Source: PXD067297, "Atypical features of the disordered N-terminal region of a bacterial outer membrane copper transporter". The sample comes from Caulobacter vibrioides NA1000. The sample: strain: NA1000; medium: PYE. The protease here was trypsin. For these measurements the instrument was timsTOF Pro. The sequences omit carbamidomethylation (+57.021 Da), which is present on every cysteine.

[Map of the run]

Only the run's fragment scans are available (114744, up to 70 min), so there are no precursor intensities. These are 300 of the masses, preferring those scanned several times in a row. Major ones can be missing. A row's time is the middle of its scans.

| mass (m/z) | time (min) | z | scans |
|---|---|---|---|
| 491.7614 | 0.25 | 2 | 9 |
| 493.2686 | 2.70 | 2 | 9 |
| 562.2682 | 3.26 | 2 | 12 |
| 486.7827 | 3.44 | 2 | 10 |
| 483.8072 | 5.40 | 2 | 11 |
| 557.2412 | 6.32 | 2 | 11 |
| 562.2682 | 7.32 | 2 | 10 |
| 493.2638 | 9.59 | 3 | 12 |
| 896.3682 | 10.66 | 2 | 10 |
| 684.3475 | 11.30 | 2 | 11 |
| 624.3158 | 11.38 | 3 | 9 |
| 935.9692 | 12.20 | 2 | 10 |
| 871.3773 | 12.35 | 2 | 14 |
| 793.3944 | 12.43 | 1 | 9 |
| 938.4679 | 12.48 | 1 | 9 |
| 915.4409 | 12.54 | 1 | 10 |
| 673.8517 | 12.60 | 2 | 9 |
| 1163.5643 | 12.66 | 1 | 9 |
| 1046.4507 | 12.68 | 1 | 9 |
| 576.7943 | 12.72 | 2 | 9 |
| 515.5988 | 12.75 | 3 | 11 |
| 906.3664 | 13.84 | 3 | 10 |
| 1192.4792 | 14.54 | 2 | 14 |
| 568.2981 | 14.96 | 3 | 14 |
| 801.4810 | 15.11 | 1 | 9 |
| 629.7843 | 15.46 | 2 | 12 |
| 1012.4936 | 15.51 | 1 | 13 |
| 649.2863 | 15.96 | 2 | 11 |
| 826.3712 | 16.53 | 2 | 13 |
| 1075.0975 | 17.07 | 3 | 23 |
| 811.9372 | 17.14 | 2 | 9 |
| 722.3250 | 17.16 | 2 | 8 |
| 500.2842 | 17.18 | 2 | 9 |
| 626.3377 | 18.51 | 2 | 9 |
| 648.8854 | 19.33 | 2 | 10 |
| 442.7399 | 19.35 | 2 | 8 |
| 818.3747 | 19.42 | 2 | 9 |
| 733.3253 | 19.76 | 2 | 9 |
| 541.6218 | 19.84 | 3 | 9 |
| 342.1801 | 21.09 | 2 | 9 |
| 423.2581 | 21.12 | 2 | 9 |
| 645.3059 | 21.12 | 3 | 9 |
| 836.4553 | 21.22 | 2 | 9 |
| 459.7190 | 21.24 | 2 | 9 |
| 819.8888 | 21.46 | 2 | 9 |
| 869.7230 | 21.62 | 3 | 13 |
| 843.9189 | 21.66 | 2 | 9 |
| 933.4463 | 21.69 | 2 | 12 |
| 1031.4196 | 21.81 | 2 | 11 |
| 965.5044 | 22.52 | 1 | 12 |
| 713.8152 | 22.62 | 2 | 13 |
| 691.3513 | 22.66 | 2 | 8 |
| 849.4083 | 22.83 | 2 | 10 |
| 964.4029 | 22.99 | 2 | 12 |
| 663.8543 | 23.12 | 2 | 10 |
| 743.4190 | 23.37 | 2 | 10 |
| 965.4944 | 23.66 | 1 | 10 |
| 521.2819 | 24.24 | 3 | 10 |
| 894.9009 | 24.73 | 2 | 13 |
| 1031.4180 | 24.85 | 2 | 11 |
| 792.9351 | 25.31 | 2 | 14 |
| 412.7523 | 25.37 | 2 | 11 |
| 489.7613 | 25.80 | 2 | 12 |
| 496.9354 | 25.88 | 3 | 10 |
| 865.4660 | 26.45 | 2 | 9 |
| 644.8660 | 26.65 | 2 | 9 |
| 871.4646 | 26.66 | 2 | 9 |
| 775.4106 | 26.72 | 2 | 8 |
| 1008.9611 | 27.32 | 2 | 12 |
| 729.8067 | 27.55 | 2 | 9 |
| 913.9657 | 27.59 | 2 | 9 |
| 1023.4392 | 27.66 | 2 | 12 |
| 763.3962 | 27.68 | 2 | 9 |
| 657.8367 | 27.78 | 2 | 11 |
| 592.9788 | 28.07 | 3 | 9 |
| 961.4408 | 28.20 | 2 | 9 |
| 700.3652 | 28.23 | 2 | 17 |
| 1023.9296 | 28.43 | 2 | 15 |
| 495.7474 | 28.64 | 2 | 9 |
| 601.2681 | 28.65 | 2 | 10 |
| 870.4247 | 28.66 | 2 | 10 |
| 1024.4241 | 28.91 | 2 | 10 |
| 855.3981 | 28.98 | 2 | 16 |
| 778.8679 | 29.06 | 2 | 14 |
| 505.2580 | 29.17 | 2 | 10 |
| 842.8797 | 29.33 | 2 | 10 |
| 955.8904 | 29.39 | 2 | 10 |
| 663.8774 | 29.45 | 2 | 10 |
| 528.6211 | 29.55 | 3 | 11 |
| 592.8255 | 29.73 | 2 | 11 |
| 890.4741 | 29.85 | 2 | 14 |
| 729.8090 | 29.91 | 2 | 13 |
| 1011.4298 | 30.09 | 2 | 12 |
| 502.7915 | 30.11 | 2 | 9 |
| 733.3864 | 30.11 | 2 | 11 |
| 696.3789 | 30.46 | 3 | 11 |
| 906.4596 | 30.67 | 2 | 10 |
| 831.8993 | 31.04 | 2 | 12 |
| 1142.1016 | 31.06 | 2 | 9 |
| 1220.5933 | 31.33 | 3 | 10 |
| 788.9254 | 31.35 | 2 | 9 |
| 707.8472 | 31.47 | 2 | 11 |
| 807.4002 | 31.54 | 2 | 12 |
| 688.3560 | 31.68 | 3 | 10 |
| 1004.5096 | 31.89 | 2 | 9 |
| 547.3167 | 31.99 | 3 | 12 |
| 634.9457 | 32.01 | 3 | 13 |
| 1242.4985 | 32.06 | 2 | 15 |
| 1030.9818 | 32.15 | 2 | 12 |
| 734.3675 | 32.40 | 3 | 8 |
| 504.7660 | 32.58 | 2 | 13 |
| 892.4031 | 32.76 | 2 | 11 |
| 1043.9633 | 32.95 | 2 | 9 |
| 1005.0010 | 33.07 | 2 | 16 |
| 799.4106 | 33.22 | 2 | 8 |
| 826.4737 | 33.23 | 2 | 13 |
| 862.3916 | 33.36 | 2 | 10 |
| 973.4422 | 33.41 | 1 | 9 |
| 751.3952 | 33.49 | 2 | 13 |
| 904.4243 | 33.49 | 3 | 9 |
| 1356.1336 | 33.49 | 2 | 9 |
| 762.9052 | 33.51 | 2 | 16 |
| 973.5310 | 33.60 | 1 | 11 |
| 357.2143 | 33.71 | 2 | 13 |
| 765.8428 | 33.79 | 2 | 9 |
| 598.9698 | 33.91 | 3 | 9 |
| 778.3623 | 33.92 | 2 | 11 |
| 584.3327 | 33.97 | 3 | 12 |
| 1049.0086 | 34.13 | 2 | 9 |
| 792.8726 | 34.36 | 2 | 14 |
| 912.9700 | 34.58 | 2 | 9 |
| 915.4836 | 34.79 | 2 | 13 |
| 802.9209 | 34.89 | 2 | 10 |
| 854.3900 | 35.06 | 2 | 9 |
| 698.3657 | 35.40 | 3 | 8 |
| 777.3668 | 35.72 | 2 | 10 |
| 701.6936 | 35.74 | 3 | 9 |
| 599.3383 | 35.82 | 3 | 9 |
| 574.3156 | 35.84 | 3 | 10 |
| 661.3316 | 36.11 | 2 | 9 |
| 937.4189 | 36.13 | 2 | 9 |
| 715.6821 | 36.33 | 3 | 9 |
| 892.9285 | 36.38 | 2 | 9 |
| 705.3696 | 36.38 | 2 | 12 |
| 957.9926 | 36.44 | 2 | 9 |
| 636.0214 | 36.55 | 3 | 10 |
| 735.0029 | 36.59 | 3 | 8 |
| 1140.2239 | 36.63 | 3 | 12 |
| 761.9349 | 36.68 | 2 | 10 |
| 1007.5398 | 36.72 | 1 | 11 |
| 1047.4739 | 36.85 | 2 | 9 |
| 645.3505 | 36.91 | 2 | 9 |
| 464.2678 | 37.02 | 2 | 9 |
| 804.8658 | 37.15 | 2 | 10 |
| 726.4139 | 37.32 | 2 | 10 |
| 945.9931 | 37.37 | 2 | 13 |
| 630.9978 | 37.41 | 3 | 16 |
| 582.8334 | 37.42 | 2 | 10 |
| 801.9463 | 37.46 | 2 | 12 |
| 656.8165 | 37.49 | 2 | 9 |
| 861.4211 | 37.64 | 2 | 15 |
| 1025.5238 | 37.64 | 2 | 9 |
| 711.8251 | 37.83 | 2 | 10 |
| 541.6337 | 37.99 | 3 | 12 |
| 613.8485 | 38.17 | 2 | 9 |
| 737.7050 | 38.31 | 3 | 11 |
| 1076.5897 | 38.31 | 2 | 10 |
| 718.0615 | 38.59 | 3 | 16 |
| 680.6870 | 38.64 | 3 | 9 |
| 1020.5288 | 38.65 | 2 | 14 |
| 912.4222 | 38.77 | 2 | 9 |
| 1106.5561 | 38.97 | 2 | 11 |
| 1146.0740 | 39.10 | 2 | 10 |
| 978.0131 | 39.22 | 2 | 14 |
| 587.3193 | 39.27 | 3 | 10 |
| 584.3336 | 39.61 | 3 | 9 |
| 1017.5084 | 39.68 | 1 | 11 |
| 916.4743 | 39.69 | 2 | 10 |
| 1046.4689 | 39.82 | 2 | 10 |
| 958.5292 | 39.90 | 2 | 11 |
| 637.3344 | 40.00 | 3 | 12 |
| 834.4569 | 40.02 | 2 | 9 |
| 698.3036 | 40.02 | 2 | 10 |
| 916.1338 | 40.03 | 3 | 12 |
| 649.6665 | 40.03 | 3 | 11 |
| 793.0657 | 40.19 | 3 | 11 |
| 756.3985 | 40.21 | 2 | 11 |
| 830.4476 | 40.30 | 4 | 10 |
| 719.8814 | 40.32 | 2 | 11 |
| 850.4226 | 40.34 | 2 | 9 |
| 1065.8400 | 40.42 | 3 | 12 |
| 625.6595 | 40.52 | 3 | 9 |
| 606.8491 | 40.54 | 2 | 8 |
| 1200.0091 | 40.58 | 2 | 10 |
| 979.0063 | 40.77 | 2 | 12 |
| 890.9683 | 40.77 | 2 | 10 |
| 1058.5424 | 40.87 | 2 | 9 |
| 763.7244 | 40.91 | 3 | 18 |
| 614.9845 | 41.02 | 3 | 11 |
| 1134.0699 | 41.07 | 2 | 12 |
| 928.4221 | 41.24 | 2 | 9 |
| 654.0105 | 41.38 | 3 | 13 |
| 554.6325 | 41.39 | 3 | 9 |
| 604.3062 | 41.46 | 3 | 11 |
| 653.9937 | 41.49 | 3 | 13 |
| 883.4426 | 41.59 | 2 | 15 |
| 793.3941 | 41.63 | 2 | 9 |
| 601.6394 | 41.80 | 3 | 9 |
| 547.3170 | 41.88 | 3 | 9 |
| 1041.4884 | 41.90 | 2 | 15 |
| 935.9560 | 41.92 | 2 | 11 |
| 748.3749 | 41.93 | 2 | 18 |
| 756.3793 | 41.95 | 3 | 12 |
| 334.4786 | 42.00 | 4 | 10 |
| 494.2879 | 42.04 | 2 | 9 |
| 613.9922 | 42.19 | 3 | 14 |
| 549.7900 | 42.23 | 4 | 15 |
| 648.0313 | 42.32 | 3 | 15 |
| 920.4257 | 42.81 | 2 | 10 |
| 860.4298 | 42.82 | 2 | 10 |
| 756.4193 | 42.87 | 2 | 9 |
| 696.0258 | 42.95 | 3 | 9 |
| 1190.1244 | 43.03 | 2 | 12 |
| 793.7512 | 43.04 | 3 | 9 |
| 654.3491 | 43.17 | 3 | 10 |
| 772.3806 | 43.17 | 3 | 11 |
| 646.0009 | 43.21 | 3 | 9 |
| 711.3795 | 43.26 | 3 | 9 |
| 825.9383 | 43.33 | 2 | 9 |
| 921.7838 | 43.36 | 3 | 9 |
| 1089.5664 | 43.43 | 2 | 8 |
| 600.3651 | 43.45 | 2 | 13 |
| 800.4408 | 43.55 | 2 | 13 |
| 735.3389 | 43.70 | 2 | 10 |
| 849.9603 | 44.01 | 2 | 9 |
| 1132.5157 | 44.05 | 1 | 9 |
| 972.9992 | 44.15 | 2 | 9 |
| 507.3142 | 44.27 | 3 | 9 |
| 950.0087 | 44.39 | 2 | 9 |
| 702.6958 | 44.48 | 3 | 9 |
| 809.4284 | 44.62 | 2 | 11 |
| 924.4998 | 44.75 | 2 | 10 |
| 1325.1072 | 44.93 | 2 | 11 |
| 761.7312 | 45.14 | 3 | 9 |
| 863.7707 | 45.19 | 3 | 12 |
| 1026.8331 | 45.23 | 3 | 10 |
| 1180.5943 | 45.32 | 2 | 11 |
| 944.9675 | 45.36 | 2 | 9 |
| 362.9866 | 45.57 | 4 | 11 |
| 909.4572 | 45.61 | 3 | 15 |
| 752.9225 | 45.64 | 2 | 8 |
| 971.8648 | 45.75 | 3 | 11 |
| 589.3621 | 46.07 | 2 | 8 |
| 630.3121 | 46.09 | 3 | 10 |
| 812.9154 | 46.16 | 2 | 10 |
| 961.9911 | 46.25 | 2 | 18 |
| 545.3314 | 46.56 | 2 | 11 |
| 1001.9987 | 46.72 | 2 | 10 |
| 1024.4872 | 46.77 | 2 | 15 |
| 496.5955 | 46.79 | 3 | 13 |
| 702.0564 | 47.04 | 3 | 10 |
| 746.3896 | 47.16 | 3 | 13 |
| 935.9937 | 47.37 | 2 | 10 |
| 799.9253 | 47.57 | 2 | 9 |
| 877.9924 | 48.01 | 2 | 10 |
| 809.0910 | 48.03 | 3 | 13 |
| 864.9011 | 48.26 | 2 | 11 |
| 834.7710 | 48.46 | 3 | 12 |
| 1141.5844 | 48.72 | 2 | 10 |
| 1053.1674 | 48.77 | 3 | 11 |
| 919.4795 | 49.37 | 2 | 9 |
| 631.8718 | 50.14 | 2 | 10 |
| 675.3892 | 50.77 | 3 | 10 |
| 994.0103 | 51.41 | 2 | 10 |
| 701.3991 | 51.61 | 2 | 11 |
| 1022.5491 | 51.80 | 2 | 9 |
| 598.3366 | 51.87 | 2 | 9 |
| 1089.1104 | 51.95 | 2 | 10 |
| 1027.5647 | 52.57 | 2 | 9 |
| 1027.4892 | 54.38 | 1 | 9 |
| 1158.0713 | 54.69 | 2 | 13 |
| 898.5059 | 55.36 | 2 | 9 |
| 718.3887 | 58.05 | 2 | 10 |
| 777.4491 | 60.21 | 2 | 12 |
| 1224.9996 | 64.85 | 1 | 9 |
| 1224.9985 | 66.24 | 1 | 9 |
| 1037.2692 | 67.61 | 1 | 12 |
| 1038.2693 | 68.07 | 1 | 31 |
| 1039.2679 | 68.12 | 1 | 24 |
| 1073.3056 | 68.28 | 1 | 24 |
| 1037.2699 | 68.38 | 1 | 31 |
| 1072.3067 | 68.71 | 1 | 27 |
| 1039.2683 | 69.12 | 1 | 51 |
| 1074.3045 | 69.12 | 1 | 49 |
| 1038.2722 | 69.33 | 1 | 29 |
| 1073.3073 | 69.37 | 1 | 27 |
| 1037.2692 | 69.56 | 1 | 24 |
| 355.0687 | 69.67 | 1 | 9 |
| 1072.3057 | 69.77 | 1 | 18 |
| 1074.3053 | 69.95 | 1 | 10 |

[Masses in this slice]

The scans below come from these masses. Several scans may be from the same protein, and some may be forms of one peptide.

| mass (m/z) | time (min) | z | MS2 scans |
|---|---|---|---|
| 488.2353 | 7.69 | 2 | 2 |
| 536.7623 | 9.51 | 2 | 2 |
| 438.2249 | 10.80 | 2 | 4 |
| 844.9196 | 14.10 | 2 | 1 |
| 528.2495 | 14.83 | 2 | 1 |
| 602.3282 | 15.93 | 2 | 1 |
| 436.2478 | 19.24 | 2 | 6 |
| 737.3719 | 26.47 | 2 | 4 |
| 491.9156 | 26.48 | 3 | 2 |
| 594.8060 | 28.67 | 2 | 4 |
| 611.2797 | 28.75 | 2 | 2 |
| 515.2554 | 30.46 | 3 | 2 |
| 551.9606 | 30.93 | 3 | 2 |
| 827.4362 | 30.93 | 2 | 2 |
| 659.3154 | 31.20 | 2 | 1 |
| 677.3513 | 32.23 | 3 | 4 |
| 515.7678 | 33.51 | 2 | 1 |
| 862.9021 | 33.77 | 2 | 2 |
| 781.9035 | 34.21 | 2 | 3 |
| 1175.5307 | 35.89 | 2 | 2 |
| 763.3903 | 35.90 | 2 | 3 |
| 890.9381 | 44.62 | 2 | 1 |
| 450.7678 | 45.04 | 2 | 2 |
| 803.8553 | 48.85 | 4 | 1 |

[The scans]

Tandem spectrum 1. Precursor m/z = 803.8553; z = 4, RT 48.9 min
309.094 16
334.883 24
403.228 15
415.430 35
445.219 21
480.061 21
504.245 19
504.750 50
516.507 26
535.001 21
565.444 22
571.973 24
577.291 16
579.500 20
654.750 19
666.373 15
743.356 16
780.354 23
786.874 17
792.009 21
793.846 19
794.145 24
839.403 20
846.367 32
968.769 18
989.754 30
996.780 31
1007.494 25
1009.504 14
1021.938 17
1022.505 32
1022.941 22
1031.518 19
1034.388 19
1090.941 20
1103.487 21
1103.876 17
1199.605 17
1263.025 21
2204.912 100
Ion assignments: -
Putative IDs: none found

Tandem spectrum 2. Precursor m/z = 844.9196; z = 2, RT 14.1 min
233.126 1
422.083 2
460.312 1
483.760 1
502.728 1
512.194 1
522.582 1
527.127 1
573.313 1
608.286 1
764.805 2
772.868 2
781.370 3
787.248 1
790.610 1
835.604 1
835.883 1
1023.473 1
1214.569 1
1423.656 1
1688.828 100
Ion assignments: y5 (573.31), y13 (1423.66), prec (1688.83)
Putative IDs:
#1 KHYSGNMQGLQQAAR, 60%
Protein: Thiol-disulfide isomerase and thioredoxin (CCNA_00220, A0A0H3C425), if the peptide is right

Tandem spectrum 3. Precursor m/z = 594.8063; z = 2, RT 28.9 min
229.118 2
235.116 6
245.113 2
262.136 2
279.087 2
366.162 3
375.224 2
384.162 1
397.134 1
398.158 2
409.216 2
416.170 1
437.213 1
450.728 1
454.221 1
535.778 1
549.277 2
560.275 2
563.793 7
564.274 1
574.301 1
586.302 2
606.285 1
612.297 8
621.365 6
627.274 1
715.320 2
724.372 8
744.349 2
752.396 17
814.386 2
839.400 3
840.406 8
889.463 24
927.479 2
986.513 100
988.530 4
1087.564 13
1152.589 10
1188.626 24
Ion assignments: ID internal (229.12), y2-NH3 (245.11), y2 (262.14), PHM internal (366.16), y3 (375.22), a4 (409.22), b4 (437.21), y9-NH3++ (535.78), prec-NH3++ (586.30), PHMFV internal (612.30), y5 (621.37), b6 (715.32), y6 (752.40), b7 (814.39), y7 (889.46), b8 (927.48), y8 (986.51), y9 (1087.56)
Putative IDs:
#1 TTPHMFVIDK, 99%
Protein: Thiol-disulfide isomerase and thioredoxin (CCNA_00220, A0A0H3C425)

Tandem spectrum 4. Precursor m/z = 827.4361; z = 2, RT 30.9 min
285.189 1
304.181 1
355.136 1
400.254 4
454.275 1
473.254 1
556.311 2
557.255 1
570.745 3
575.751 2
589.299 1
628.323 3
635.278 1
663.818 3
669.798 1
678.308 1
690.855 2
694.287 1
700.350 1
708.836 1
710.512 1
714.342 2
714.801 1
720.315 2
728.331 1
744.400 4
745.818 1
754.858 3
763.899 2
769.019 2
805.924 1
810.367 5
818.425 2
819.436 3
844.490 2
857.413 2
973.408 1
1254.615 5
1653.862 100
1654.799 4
Ion assignments: b4 (400.25), y7 (810.37), prec-H2O++ (818.43), b8 (844.49), y11 (1254.62), prec (1653.86)
Putative IDs:
#1 KVATPFVTPYGCSVK, 60%
Protein: Thiol-disulfide isomerase and thioredoxin (CCNA_00220, A0A0H3C425), if the peptide is right

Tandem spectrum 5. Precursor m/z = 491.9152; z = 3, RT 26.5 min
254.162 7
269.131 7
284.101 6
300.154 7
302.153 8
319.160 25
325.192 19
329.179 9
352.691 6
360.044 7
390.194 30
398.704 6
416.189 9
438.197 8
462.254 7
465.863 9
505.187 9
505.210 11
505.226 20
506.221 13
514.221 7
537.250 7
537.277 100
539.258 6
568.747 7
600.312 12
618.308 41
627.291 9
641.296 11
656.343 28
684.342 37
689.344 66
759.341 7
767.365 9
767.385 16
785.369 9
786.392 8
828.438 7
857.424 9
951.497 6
Ion assignments: b2 (254.16), AID internal (300.15), y3 (319.16), b3 (325.19), y4 (390.19), y5 (505.23), b5 (537.28), y6 (618.31), b12-NH3++ (627.29), b6 (684.34), y7 (689.34), b7-H2O (767.39), b9-H2O (951.50)
Putative IDs:
#1 RPAPDFTAIDADGK, 99%
Protein: Thiol-disulfide isomerase and thioredoxin (CCNA_00220, A0A0H3C425)

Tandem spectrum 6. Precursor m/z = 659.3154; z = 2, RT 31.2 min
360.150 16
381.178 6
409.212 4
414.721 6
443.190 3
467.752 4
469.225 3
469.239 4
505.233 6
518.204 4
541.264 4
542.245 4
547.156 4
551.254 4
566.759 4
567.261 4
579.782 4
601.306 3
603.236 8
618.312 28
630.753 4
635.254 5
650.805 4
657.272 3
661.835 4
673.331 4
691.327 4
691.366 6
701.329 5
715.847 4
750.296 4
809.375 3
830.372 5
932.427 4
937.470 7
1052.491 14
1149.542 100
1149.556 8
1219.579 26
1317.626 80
Compared with scan 5, the neutral mass is about 156.11 Da lighter. The peaks in common include that scan's y5 and y6. Moved by the same mass: that scan's b5 to 381.18 (b4 here).
Ion assignments: b4 (381.18), y9++ (469.24), y5 (505.23), y11-NH3++ (566.76), y11-NH3++ isotope (567.26), y6 (618.31), prec-NH3++ (650.81), y9 (937.47), y10 (1052.49), y11 (1149.54)
Putative IDs:
#1 PAPDFTAIDADGK, 65%
Protein: Thiol-disulfide isomerase and thioredoxin (CCNA_00220, A0A0H3C425), if the peptide is right

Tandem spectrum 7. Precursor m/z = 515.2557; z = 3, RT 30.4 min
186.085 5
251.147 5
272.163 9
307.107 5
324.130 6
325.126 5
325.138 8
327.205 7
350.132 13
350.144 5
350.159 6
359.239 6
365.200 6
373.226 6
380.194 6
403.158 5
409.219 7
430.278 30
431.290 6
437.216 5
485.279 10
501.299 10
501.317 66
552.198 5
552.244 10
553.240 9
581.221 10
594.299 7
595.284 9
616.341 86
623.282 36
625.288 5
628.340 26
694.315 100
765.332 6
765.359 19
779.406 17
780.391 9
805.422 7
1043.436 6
Ion assignments: b3 (324.13), AALA internal (327.21), AYD internal (350.13), y3 (359.24), a4 (409.22), y4 (430.28), b4 (437.22), y5 (501.32), b5 (552.24), a6 (595.28), y6 (616.34), b6 (623.28), b7 (694.32), b8 (765.36), y7 (779.41), b10 (1043.44)
Putative IDs:
#1 DAHIDAAAYDAALAR, 99%
Protein: Acetyl-coenzyme A synthetase (acsA, Q9A2I0)

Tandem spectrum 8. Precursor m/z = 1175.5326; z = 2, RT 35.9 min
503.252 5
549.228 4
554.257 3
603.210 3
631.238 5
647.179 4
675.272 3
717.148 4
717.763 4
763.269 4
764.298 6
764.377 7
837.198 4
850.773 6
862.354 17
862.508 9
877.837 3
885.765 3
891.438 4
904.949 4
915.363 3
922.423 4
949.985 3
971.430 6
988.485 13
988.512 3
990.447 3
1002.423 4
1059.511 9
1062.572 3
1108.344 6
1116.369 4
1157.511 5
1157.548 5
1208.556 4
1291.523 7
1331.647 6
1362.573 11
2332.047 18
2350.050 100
Ion assignments: y4 (503.25), b6-H2O (603.21), b9 (862.35), y7 (891.44), y8 (988.49), b11-H2O (1002.42), y9 (1059.51), b14 (1291.52), b15 (1362.57), prec (2350.05)
Putative IDs:
#1 DFGGEDAAVSAAEAAPQPYNDVR, 60%
Protein: Uncharacterized protein (CCNA_02436, A0A0H3CC34), if the peptide is right

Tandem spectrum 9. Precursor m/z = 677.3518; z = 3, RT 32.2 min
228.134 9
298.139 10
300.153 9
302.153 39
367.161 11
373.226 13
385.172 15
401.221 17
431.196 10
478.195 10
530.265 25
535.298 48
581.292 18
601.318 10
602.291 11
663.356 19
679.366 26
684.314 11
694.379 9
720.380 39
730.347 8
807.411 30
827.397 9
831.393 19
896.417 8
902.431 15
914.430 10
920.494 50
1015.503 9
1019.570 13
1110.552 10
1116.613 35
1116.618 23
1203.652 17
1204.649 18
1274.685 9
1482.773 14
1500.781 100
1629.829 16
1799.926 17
Ion assignments: PEA internal (298.14), AVE internal (300.15), b3 (302.15), a4 (373.23), PEAS internal (385.17), b4 (401.22), b5 (530.27), y5 (535.30), PEASPV internal (581.29), y7 (663.36), y8 (720.38), y9 (807.41), b8 (827.40), b9-H2O (896.42), b9 (914.43), y10 (920.49), y11 (1019.57), b11 (1110.55), y12 (1116.62), y13 (1203.65), y13 isotope (1204.65), y14 (1274.69), y16-H2O (1482.77), y16 (1500.78), y17 (1629.83), y19 (1799.93)
Putative IDs:
#1 MVAVEPEASPVLSGGAPGPHK, 99%
Protein: cysteine synthase (CCNA_03740, A0A0H3CE62)

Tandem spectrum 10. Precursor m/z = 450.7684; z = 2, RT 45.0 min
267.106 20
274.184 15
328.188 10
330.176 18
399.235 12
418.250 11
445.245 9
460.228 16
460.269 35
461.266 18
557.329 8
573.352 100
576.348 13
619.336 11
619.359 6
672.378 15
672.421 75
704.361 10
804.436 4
Ion assignments: b3 (328.19), y3 (460.27), y4 (573.35), y5 (672.42)
Putative IDs:
#1 DLVLWVR, 99%
Protein: Acetyl-coenzyme A synthetase (acsA, Q9A2I0)

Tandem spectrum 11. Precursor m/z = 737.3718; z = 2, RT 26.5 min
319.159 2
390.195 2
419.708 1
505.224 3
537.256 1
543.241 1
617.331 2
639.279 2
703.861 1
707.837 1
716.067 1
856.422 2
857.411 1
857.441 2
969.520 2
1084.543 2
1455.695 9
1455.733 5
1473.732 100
The same neutral mass as scan 5, at another charge and at about the same time. The peaks in common include that scan's y3, y4 and y5.
Ion assignments: y3 (319.16), y4 (390.20), b8-H2O++ (419.71), y5 (505.22), b8 (856.42), b9 (969.52), b10 (1084.54), prec (1473.73)
Putative IDs:
#1 RPAPDFTAIDADGK, 85%
Protein: Thiol-disulfide isomerase and thioredoxin (CCNA_00220, A0A0H3C425)

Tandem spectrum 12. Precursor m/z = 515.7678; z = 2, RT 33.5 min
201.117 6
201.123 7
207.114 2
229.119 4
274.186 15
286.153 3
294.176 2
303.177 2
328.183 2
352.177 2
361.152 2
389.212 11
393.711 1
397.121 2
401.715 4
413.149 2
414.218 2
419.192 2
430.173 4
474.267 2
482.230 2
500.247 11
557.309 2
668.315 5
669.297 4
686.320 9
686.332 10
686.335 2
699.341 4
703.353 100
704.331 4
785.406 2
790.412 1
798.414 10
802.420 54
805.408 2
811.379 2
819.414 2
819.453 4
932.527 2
Ion assignments: a2 (201.12), b2 (229.12), y2 (274.19), VW internal (286.15), b3 (328.18), y5++ (352.18), y3 (389.21), y6++ (401.72), WQD internal (430.17), y4-NH3 (500.25), y5-NH3 (686.32), y5 (703.35), y6-NH3 (785.41), y6 (802.42)
Putative IDs:
#1 DIVWQDVR, 95%
Protein: Acetyl-coenzyme A synthetase (acsA, Q9A2I0)

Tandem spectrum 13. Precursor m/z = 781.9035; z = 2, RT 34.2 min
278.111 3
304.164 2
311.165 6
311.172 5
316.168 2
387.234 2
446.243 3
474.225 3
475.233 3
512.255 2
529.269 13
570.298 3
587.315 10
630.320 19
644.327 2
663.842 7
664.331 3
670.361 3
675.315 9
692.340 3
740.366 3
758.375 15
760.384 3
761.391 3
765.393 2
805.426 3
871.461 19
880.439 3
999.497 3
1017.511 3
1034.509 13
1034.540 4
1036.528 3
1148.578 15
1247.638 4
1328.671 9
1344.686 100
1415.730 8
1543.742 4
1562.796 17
Ion assignments: -
Putative IDs: unidentified

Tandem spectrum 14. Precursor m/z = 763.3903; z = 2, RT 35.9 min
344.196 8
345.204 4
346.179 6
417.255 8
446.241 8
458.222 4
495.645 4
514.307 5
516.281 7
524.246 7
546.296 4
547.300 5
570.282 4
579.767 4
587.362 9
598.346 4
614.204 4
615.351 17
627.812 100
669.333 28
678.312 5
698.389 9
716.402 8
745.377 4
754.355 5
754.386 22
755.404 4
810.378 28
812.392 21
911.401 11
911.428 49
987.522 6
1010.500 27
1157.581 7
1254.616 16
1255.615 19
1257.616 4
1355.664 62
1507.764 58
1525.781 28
Ion assignments: PFV internal (344.20), b5 (516.28), y10-H2O++ (570.28), b6 (615.35), y11++ (627.81), y12-H2O++ (669.33), b7-H2O (698.39), b7 (716.40), prec-H2O++ (754.39), y7 (810.38), y8 (911.43), y9 (1010.50), y11 (1254.62), y11 isotope (1255.62), y12 (1355.66)
Putative IDs:
#1 VATPFVTPYGCSVK, 90%
Protein: Thiol-disulfide isomerase and thioredoxin (CCNA_00220, A0A0H3C425)

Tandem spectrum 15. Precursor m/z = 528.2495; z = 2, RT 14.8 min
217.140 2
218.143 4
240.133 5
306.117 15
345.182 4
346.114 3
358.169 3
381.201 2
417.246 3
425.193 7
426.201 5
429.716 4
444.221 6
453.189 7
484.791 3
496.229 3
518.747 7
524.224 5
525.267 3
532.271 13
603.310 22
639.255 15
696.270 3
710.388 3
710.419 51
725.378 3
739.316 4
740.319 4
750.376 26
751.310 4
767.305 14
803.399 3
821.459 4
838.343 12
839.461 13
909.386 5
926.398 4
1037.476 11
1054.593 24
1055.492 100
Ion assignments: b3 (306.12), y5 (417.25), a4 (425.19), y9++ (444.22), b4 (453.19), a5 (496.23), b5 (524.22), y6 (532.27), y7 (603.31), b6 (639.26), b7 (696.27), a8 (739.32), y8 (750.38), b8 (767.31), b9 (838.34), b10 (909.39), prec (1055.49)
Putative IDs:
#1 [Gln->pyro-Glu]-QGHFADGAAAK, 99%
Protein: Thiol-disulfide isomerase and thioredoxin (CCNA_00220, A0A0H3C425)

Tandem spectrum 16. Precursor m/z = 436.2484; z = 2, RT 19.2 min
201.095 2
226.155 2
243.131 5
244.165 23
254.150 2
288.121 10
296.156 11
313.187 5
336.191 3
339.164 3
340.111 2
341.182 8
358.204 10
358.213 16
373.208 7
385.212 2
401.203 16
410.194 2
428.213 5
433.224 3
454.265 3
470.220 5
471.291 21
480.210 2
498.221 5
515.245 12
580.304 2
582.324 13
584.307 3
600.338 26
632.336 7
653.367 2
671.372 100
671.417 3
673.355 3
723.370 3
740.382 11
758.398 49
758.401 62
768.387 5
Ion assignments: y2-H2O (226.16), EL internal (243.13), y2 (244.17), b3-H2O (254.15), SAE internal (288.12), y6++ (336.19), y3-NH3 (341.18), y3 (358.21), a4 (373.21), b4 (401.20), AELN internal (428.21), y4-NH3 (454.27), y4 (471.29), y5-H2O (582.32), y5 (600.34), y6-H2O (653.37), y6 (671.37), y7-H2O (740.38), y7 (758.40)
Putative IDs:
#1 LSAELNPK, 99%
Protein: cysteine synthase (CCNA_03740, A0A0H3CE62)

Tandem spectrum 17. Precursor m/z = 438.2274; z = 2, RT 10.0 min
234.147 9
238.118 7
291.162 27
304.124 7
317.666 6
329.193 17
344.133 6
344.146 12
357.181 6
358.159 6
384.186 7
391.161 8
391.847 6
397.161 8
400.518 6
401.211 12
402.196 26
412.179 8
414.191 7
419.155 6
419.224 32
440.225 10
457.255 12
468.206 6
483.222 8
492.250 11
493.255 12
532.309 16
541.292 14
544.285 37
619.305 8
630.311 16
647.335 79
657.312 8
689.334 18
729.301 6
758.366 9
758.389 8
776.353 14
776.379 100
Ion assignments: y2 (234.15), y3 (291.16), b3 (344.15), EDI internal (358.16), y4-H2O (401.21), y4-NH3 (402.20), y4 (419.22), y5 (532.31), y6-NH3 (630.31), y6 (647.34), y7-H2O (758.37), y7 (776.38)
Putative IDs:
#1 VEDIQGSK, 99%
Protein: Thiol-disulfide isomerase and thioredoxin (CCNA_00220, A0A0H3C425)

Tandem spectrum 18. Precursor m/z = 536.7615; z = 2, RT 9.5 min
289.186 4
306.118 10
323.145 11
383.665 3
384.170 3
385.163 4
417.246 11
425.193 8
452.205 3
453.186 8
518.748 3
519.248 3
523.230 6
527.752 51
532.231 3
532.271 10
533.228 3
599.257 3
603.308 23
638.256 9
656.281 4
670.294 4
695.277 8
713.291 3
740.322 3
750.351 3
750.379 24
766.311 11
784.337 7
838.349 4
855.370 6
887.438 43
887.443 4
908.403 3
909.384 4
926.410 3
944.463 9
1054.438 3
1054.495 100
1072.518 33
Against scan 15, the neutral mass is about 17.02 Da heavier. The peaks in common include that scan's y5, y6, y7 and y8. Moved by the same mass: scan 15's b3 to 323.15, b6 to 656.28, b7 to 713.29, b8 to 784.34, b9 to 855.37.
Ion assignments: y3 (289.19), b3-NH3 (306.12), b3 (323.15), b8-H2O++ (383.67), y5 (417.25), b4-H2O (452.21), b4-NH3 (453.19), prec-H2O++ (527.75), y6 (532.27), y7 (603.31), b6-H2O (638.26), b6 (656.28), b7-H2O (695.28), b7 (713.29), y8 (750.38), b8 (784.34), b9-NH3 (838.35), b9 (855.37), y9 (887.44), b10-H2O (908.40), b10-NH3 (909.38), b10 (926.41), y10 (944.46), prec (1072.52)
Putative IDs:
#1 QGHFADGAAAK, 99%
Protein: Thiol-disulfide isomerase and thioredoxin (CCNA_00220, A0A0H3C425)

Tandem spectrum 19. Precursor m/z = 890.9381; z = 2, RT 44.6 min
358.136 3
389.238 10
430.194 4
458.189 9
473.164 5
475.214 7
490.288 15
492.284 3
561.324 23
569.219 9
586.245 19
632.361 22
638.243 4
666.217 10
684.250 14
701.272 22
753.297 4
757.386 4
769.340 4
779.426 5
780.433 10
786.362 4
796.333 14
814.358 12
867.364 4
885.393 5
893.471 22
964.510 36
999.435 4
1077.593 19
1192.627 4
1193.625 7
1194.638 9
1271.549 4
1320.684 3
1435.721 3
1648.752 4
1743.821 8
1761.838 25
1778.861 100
Ion assignments: -
Putative IDs: none found
A peptide near this m/z would explain some peaks: LDDNQDLANFAATLEK, charge 2, m/z 889.43; its peaks: y3 (389.24), b4 (458.19), y4 (490.29), y5 (561.32), b5 (586.25), y6 (632.36), b6 (701.27), y7 (779.43), b7 (814.36), b8 (885.39), y8 (893.47), y9 (964.51), b9 (999.44), y10 (1077.59), y11 (1192.63), y12 (1320.68)

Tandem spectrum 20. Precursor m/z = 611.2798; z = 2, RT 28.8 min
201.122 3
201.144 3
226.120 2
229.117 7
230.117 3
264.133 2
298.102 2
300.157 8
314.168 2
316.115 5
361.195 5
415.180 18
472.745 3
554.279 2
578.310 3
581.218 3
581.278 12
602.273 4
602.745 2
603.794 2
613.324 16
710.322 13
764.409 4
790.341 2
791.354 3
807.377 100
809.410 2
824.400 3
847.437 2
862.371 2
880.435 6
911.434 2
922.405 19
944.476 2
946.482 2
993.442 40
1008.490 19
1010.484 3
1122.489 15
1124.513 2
Ion assignments: a2 (201.12), b2 (229.12), EAD-H2O internal (298.10), b3 (300.16), EAD internal (316.12), y2 (361.20), b4 (415.18), y4 (581.28), prec-H2O++ (602.27), y5 (710.32), y6-NH3 (790.34), y6 (807.38), y7 (922.41), y8 (993.44), y9 (1122.49)
Putative IDs:
#1 VEADPEGYWR, 99%
Protein: Acetyl-coenzyme A synthetase (acsA, Q9A2I0)

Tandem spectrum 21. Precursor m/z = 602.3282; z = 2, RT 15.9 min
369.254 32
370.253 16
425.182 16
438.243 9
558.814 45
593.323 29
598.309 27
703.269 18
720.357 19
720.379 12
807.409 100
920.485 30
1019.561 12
Compared with scan 9, this peptide measures about 826.39 Da lighter. The peaks in common include scan 9's y8, y9 and y11.
Ion assignments: y4 (438.24), y12++ (558.81), prec-H2O++ (593.32), b7 (598.31), y8 (720.38), y9 (807.41), b11 (920.49), y11 (1019.56)
Putative IDs:
#1 SPVLSGGAPGPHK, 99%
Protein: cysteine synthase (CCNA_03740, A0A0H3CE62)

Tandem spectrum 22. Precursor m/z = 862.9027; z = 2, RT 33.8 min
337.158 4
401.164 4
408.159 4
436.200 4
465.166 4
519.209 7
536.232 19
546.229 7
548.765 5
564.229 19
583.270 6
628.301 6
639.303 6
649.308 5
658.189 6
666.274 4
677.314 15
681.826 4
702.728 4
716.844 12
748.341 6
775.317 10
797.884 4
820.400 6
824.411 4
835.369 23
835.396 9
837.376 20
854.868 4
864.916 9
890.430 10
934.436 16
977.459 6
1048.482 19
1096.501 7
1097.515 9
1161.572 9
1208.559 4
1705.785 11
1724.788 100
Ion assignments: EDGV internal (401.16), b4 (465.17), a5 (536.23), b5-H2O (546.23), b5 (564.23), b6 (677.31), y13++ (716.84), y6 (748.34), y7 (835.37), b8 (890.43), y8 (934.44), b9 (977.46), b10 (1048.48), y10 (1161.57), prec (1724.79)
Putative IDs:
#1 YEDGVLNVSANCIDR, 99%
Protein: Acetyl-coenzyme A synthetase (acsA, Q9A2I0)

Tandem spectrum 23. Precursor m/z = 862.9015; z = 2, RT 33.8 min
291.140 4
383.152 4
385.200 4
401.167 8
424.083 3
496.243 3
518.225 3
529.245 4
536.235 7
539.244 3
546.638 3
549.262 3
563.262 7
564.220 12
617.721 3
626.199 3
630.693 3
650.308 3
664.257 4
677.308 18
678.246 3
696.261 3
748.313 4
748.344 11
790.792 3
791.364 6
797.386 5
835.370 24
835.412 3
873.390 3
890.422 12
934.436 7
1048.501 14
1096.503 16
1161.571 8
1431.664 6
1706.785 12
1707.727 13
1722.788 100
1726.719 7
The same precursor as scan 22 and at about the same time. The peaks in common include that scan's b5, b6, b8, b10, y6, y7, y8 and y10.
Ion assignments: EDGV internal (401.17), a5 (536.24), y4 (563.26), b5 (564.22), b6 (677.31), y6 (748.34), b7 (791.36), y7 (835.37), b8-NH3 (873.39), b8 (890.42), y8 (934.44), b10 (1048.50), y10 (1161.57)
Putative IDs:
#1 YEDGVLNVSANCIDR, 99%
Protein: Acetyl-coenzyme A synthetase (acsA, Q9A2I0)

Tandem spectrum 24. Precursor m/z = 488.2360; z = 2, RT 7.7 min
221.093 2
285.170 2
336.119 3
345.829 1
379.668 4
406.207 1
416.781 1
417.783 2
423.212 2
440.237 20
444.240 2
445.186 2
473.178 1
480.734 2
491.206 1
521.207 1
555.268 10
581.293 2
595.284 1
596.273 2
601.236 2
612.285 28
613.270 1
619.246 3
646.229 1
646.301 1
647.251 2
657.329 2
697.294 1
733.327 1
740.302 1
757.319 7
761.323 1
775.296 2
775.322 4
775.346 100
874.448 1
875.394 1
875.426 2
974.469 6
Ion assignments: YG internal (221.09), YGD internal (336.12), y6-NH3++ (379.67), y3-NH3 (423.21), y3 (440.24), YGDH internal (473.18), y4 (555.27), y5 (612.29), y6 (775.35)
Putative IDs:
#1 TVYGDHQR, 99%
Protein: Acetyl-coenzyme A synthetase (acsA, Q9A2I0)

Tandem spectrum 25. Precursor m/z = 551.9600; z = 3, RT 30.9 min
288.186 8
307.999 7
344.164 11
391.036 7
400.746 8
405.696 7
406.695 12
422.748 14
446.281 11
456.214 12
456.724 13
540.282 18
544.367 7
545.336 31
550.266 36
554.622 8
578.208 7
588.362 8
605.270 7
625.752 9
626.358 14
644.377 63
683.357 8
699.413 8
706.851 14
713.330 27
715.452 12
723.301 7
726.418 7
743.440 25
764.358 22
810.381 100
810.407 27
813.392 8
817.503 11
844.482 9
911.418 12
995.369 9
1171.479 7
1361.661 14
Relative to scan 14, the neutral mass is about 128.09 Da heavier. Recurring here: scan 14's y7 and y8. Shifted by that mass: that scan's b5 to 644.38 (b6 here), b6 to 743.44 (b7 here), b7 to 844.48 (b8 here).
Ion assignments: y7++ (405.70), b8++ (422.75), y8++ (456.21), y5 (550.27), b6-H2O (626.36), b6 (644.38), y6 (713.33), a7 (715.45), b7-NH3 (726.42), b7 (743.44), y7 (810.38), b8 (844.48), y8 (911.42)
Putative IDs:
#1 KVATPFVTPYGCSVK, 90%
Protein: Thiol-disulfide isomerase and thioredoxin (CCNA_00220, A0A0H3C425)

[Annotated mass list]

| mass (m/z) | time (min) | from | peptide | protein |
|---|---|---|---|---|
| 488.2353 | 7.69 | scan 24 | TVYGDHQR | acsA |
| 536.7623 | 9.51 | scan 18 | QGHFADGAAAK | Thiol-disulfide isomerase and thioredoxin (A0A0H3C425) |
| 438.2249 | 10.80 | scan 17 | VEDIQGSK | Thiol-disulfide isomerase and thioredoxin (A0A0H3C425) |
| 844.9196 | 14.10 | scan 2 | KHYSGNMQGLQQAAR (uncertain) | Thiol-disulfide isomerase and thioredoxin (A0A0H3C425), if the peptide is right |
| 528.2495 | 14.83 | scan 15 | [Gln->pyro-Glu]-QGHFADGAAAK | Thiol-disulfide isomerase and thioredoxin (A0A0H3C425) |
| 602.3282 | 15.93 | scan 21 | SPVLSGGAPGPHK | cysteine synthase (A0A0H3CE62) |
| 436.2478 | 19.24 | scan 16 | LSAELNPK | cysteine synthase (A0A0H3CE62) |
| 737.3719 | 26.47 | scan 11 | RPAPDFTAIDADGK | Thiol-disulfide isomerase and thioredoxin (A0A0H3C425) |
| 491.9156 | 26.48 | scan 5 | RPAPDFTAIDADGK | Thiol-disulfide isomerase and thioredoxin (A0A0H3C425) |
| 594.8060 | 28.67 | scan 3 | TTPHMFVIDK | Thiol-disulfide isomerase and thioredoxin (A0A0H3C425) |
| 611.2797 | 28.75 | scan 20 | VEADPEGYWR | acsA |
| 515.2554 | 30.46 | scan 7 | DAHIDAAAYDAALAR | acsA |
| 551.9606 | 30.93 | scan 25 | KVATPFVTPYGCSVK | Thiol-disulfide isomerase and thioredoxin (A0A0H3C425) |
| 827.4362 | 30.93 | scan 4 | KVATPFVTPYGCSVK (uncertain) | Thiol-disulfide isomerase and thioredoxin (A0A0H3C425), if the peptide is right |
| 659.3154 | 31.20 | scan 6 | PAPDFTAIDADGK (uncertain) | Thiol-disulfide isomerase and thioredoxin (A0A0H3C425), if the peptide is right |
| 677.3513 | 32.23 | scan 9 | MVAVEPEASPVLSGGAPGPHK | cysteine synthase (A0A0H3CE62) |
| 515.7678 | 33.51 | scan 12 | DIVWQDVR | acsA |
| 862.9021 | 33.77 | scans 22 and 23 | YEDGVLNVSANCIDR | acsA |
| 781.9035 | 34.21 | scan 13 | unknown | - |
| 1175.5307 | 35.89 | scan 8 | DFGGEDAAVSAAEAAPQPYNDVR (uncertain) | Uncharacterized protein (A0A0H3CC34), if the peptide is right |
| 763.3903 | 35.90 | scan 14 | VATPFVTPYGCSVK | Thiol-disulfide isomerase and thioredoxin (A0A0H3C425) |
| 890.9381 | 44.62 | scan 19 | unknown | - |
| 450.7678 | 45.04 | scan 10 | DLVLWVR | acsA |
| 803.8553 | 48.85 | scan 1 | unknown | - |

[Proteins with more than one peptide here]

- Scans 3, 5, 11, 14, 15, 17, 18 and 25: 6 peptides of Thiol-disulfide isomerase and thioredoxin (CCNA_00220, A0A0H3C425). These scans cover residues 25-38, 95-105, 134-143, 161-168 and 183-197 of its 201 residues. Scans 2, 4 and 6 may belong here too.
- Scans 7, 10, 12, 20, 22, 23 and 24: 6 peptides of Acetyl-coenzyme A synthetase (acsA, Q9A2I0). These scans cover residues 17-41, 71-85, 233-240, 475-482 and 577-583 of its 647 residues.
- Scans 9, 16 and 21: 3 peptides of cysteine synthase (CCNA_03740, A0A0H3CE62). These scans cover residues 40-47 and 219-239 of its 328 residues.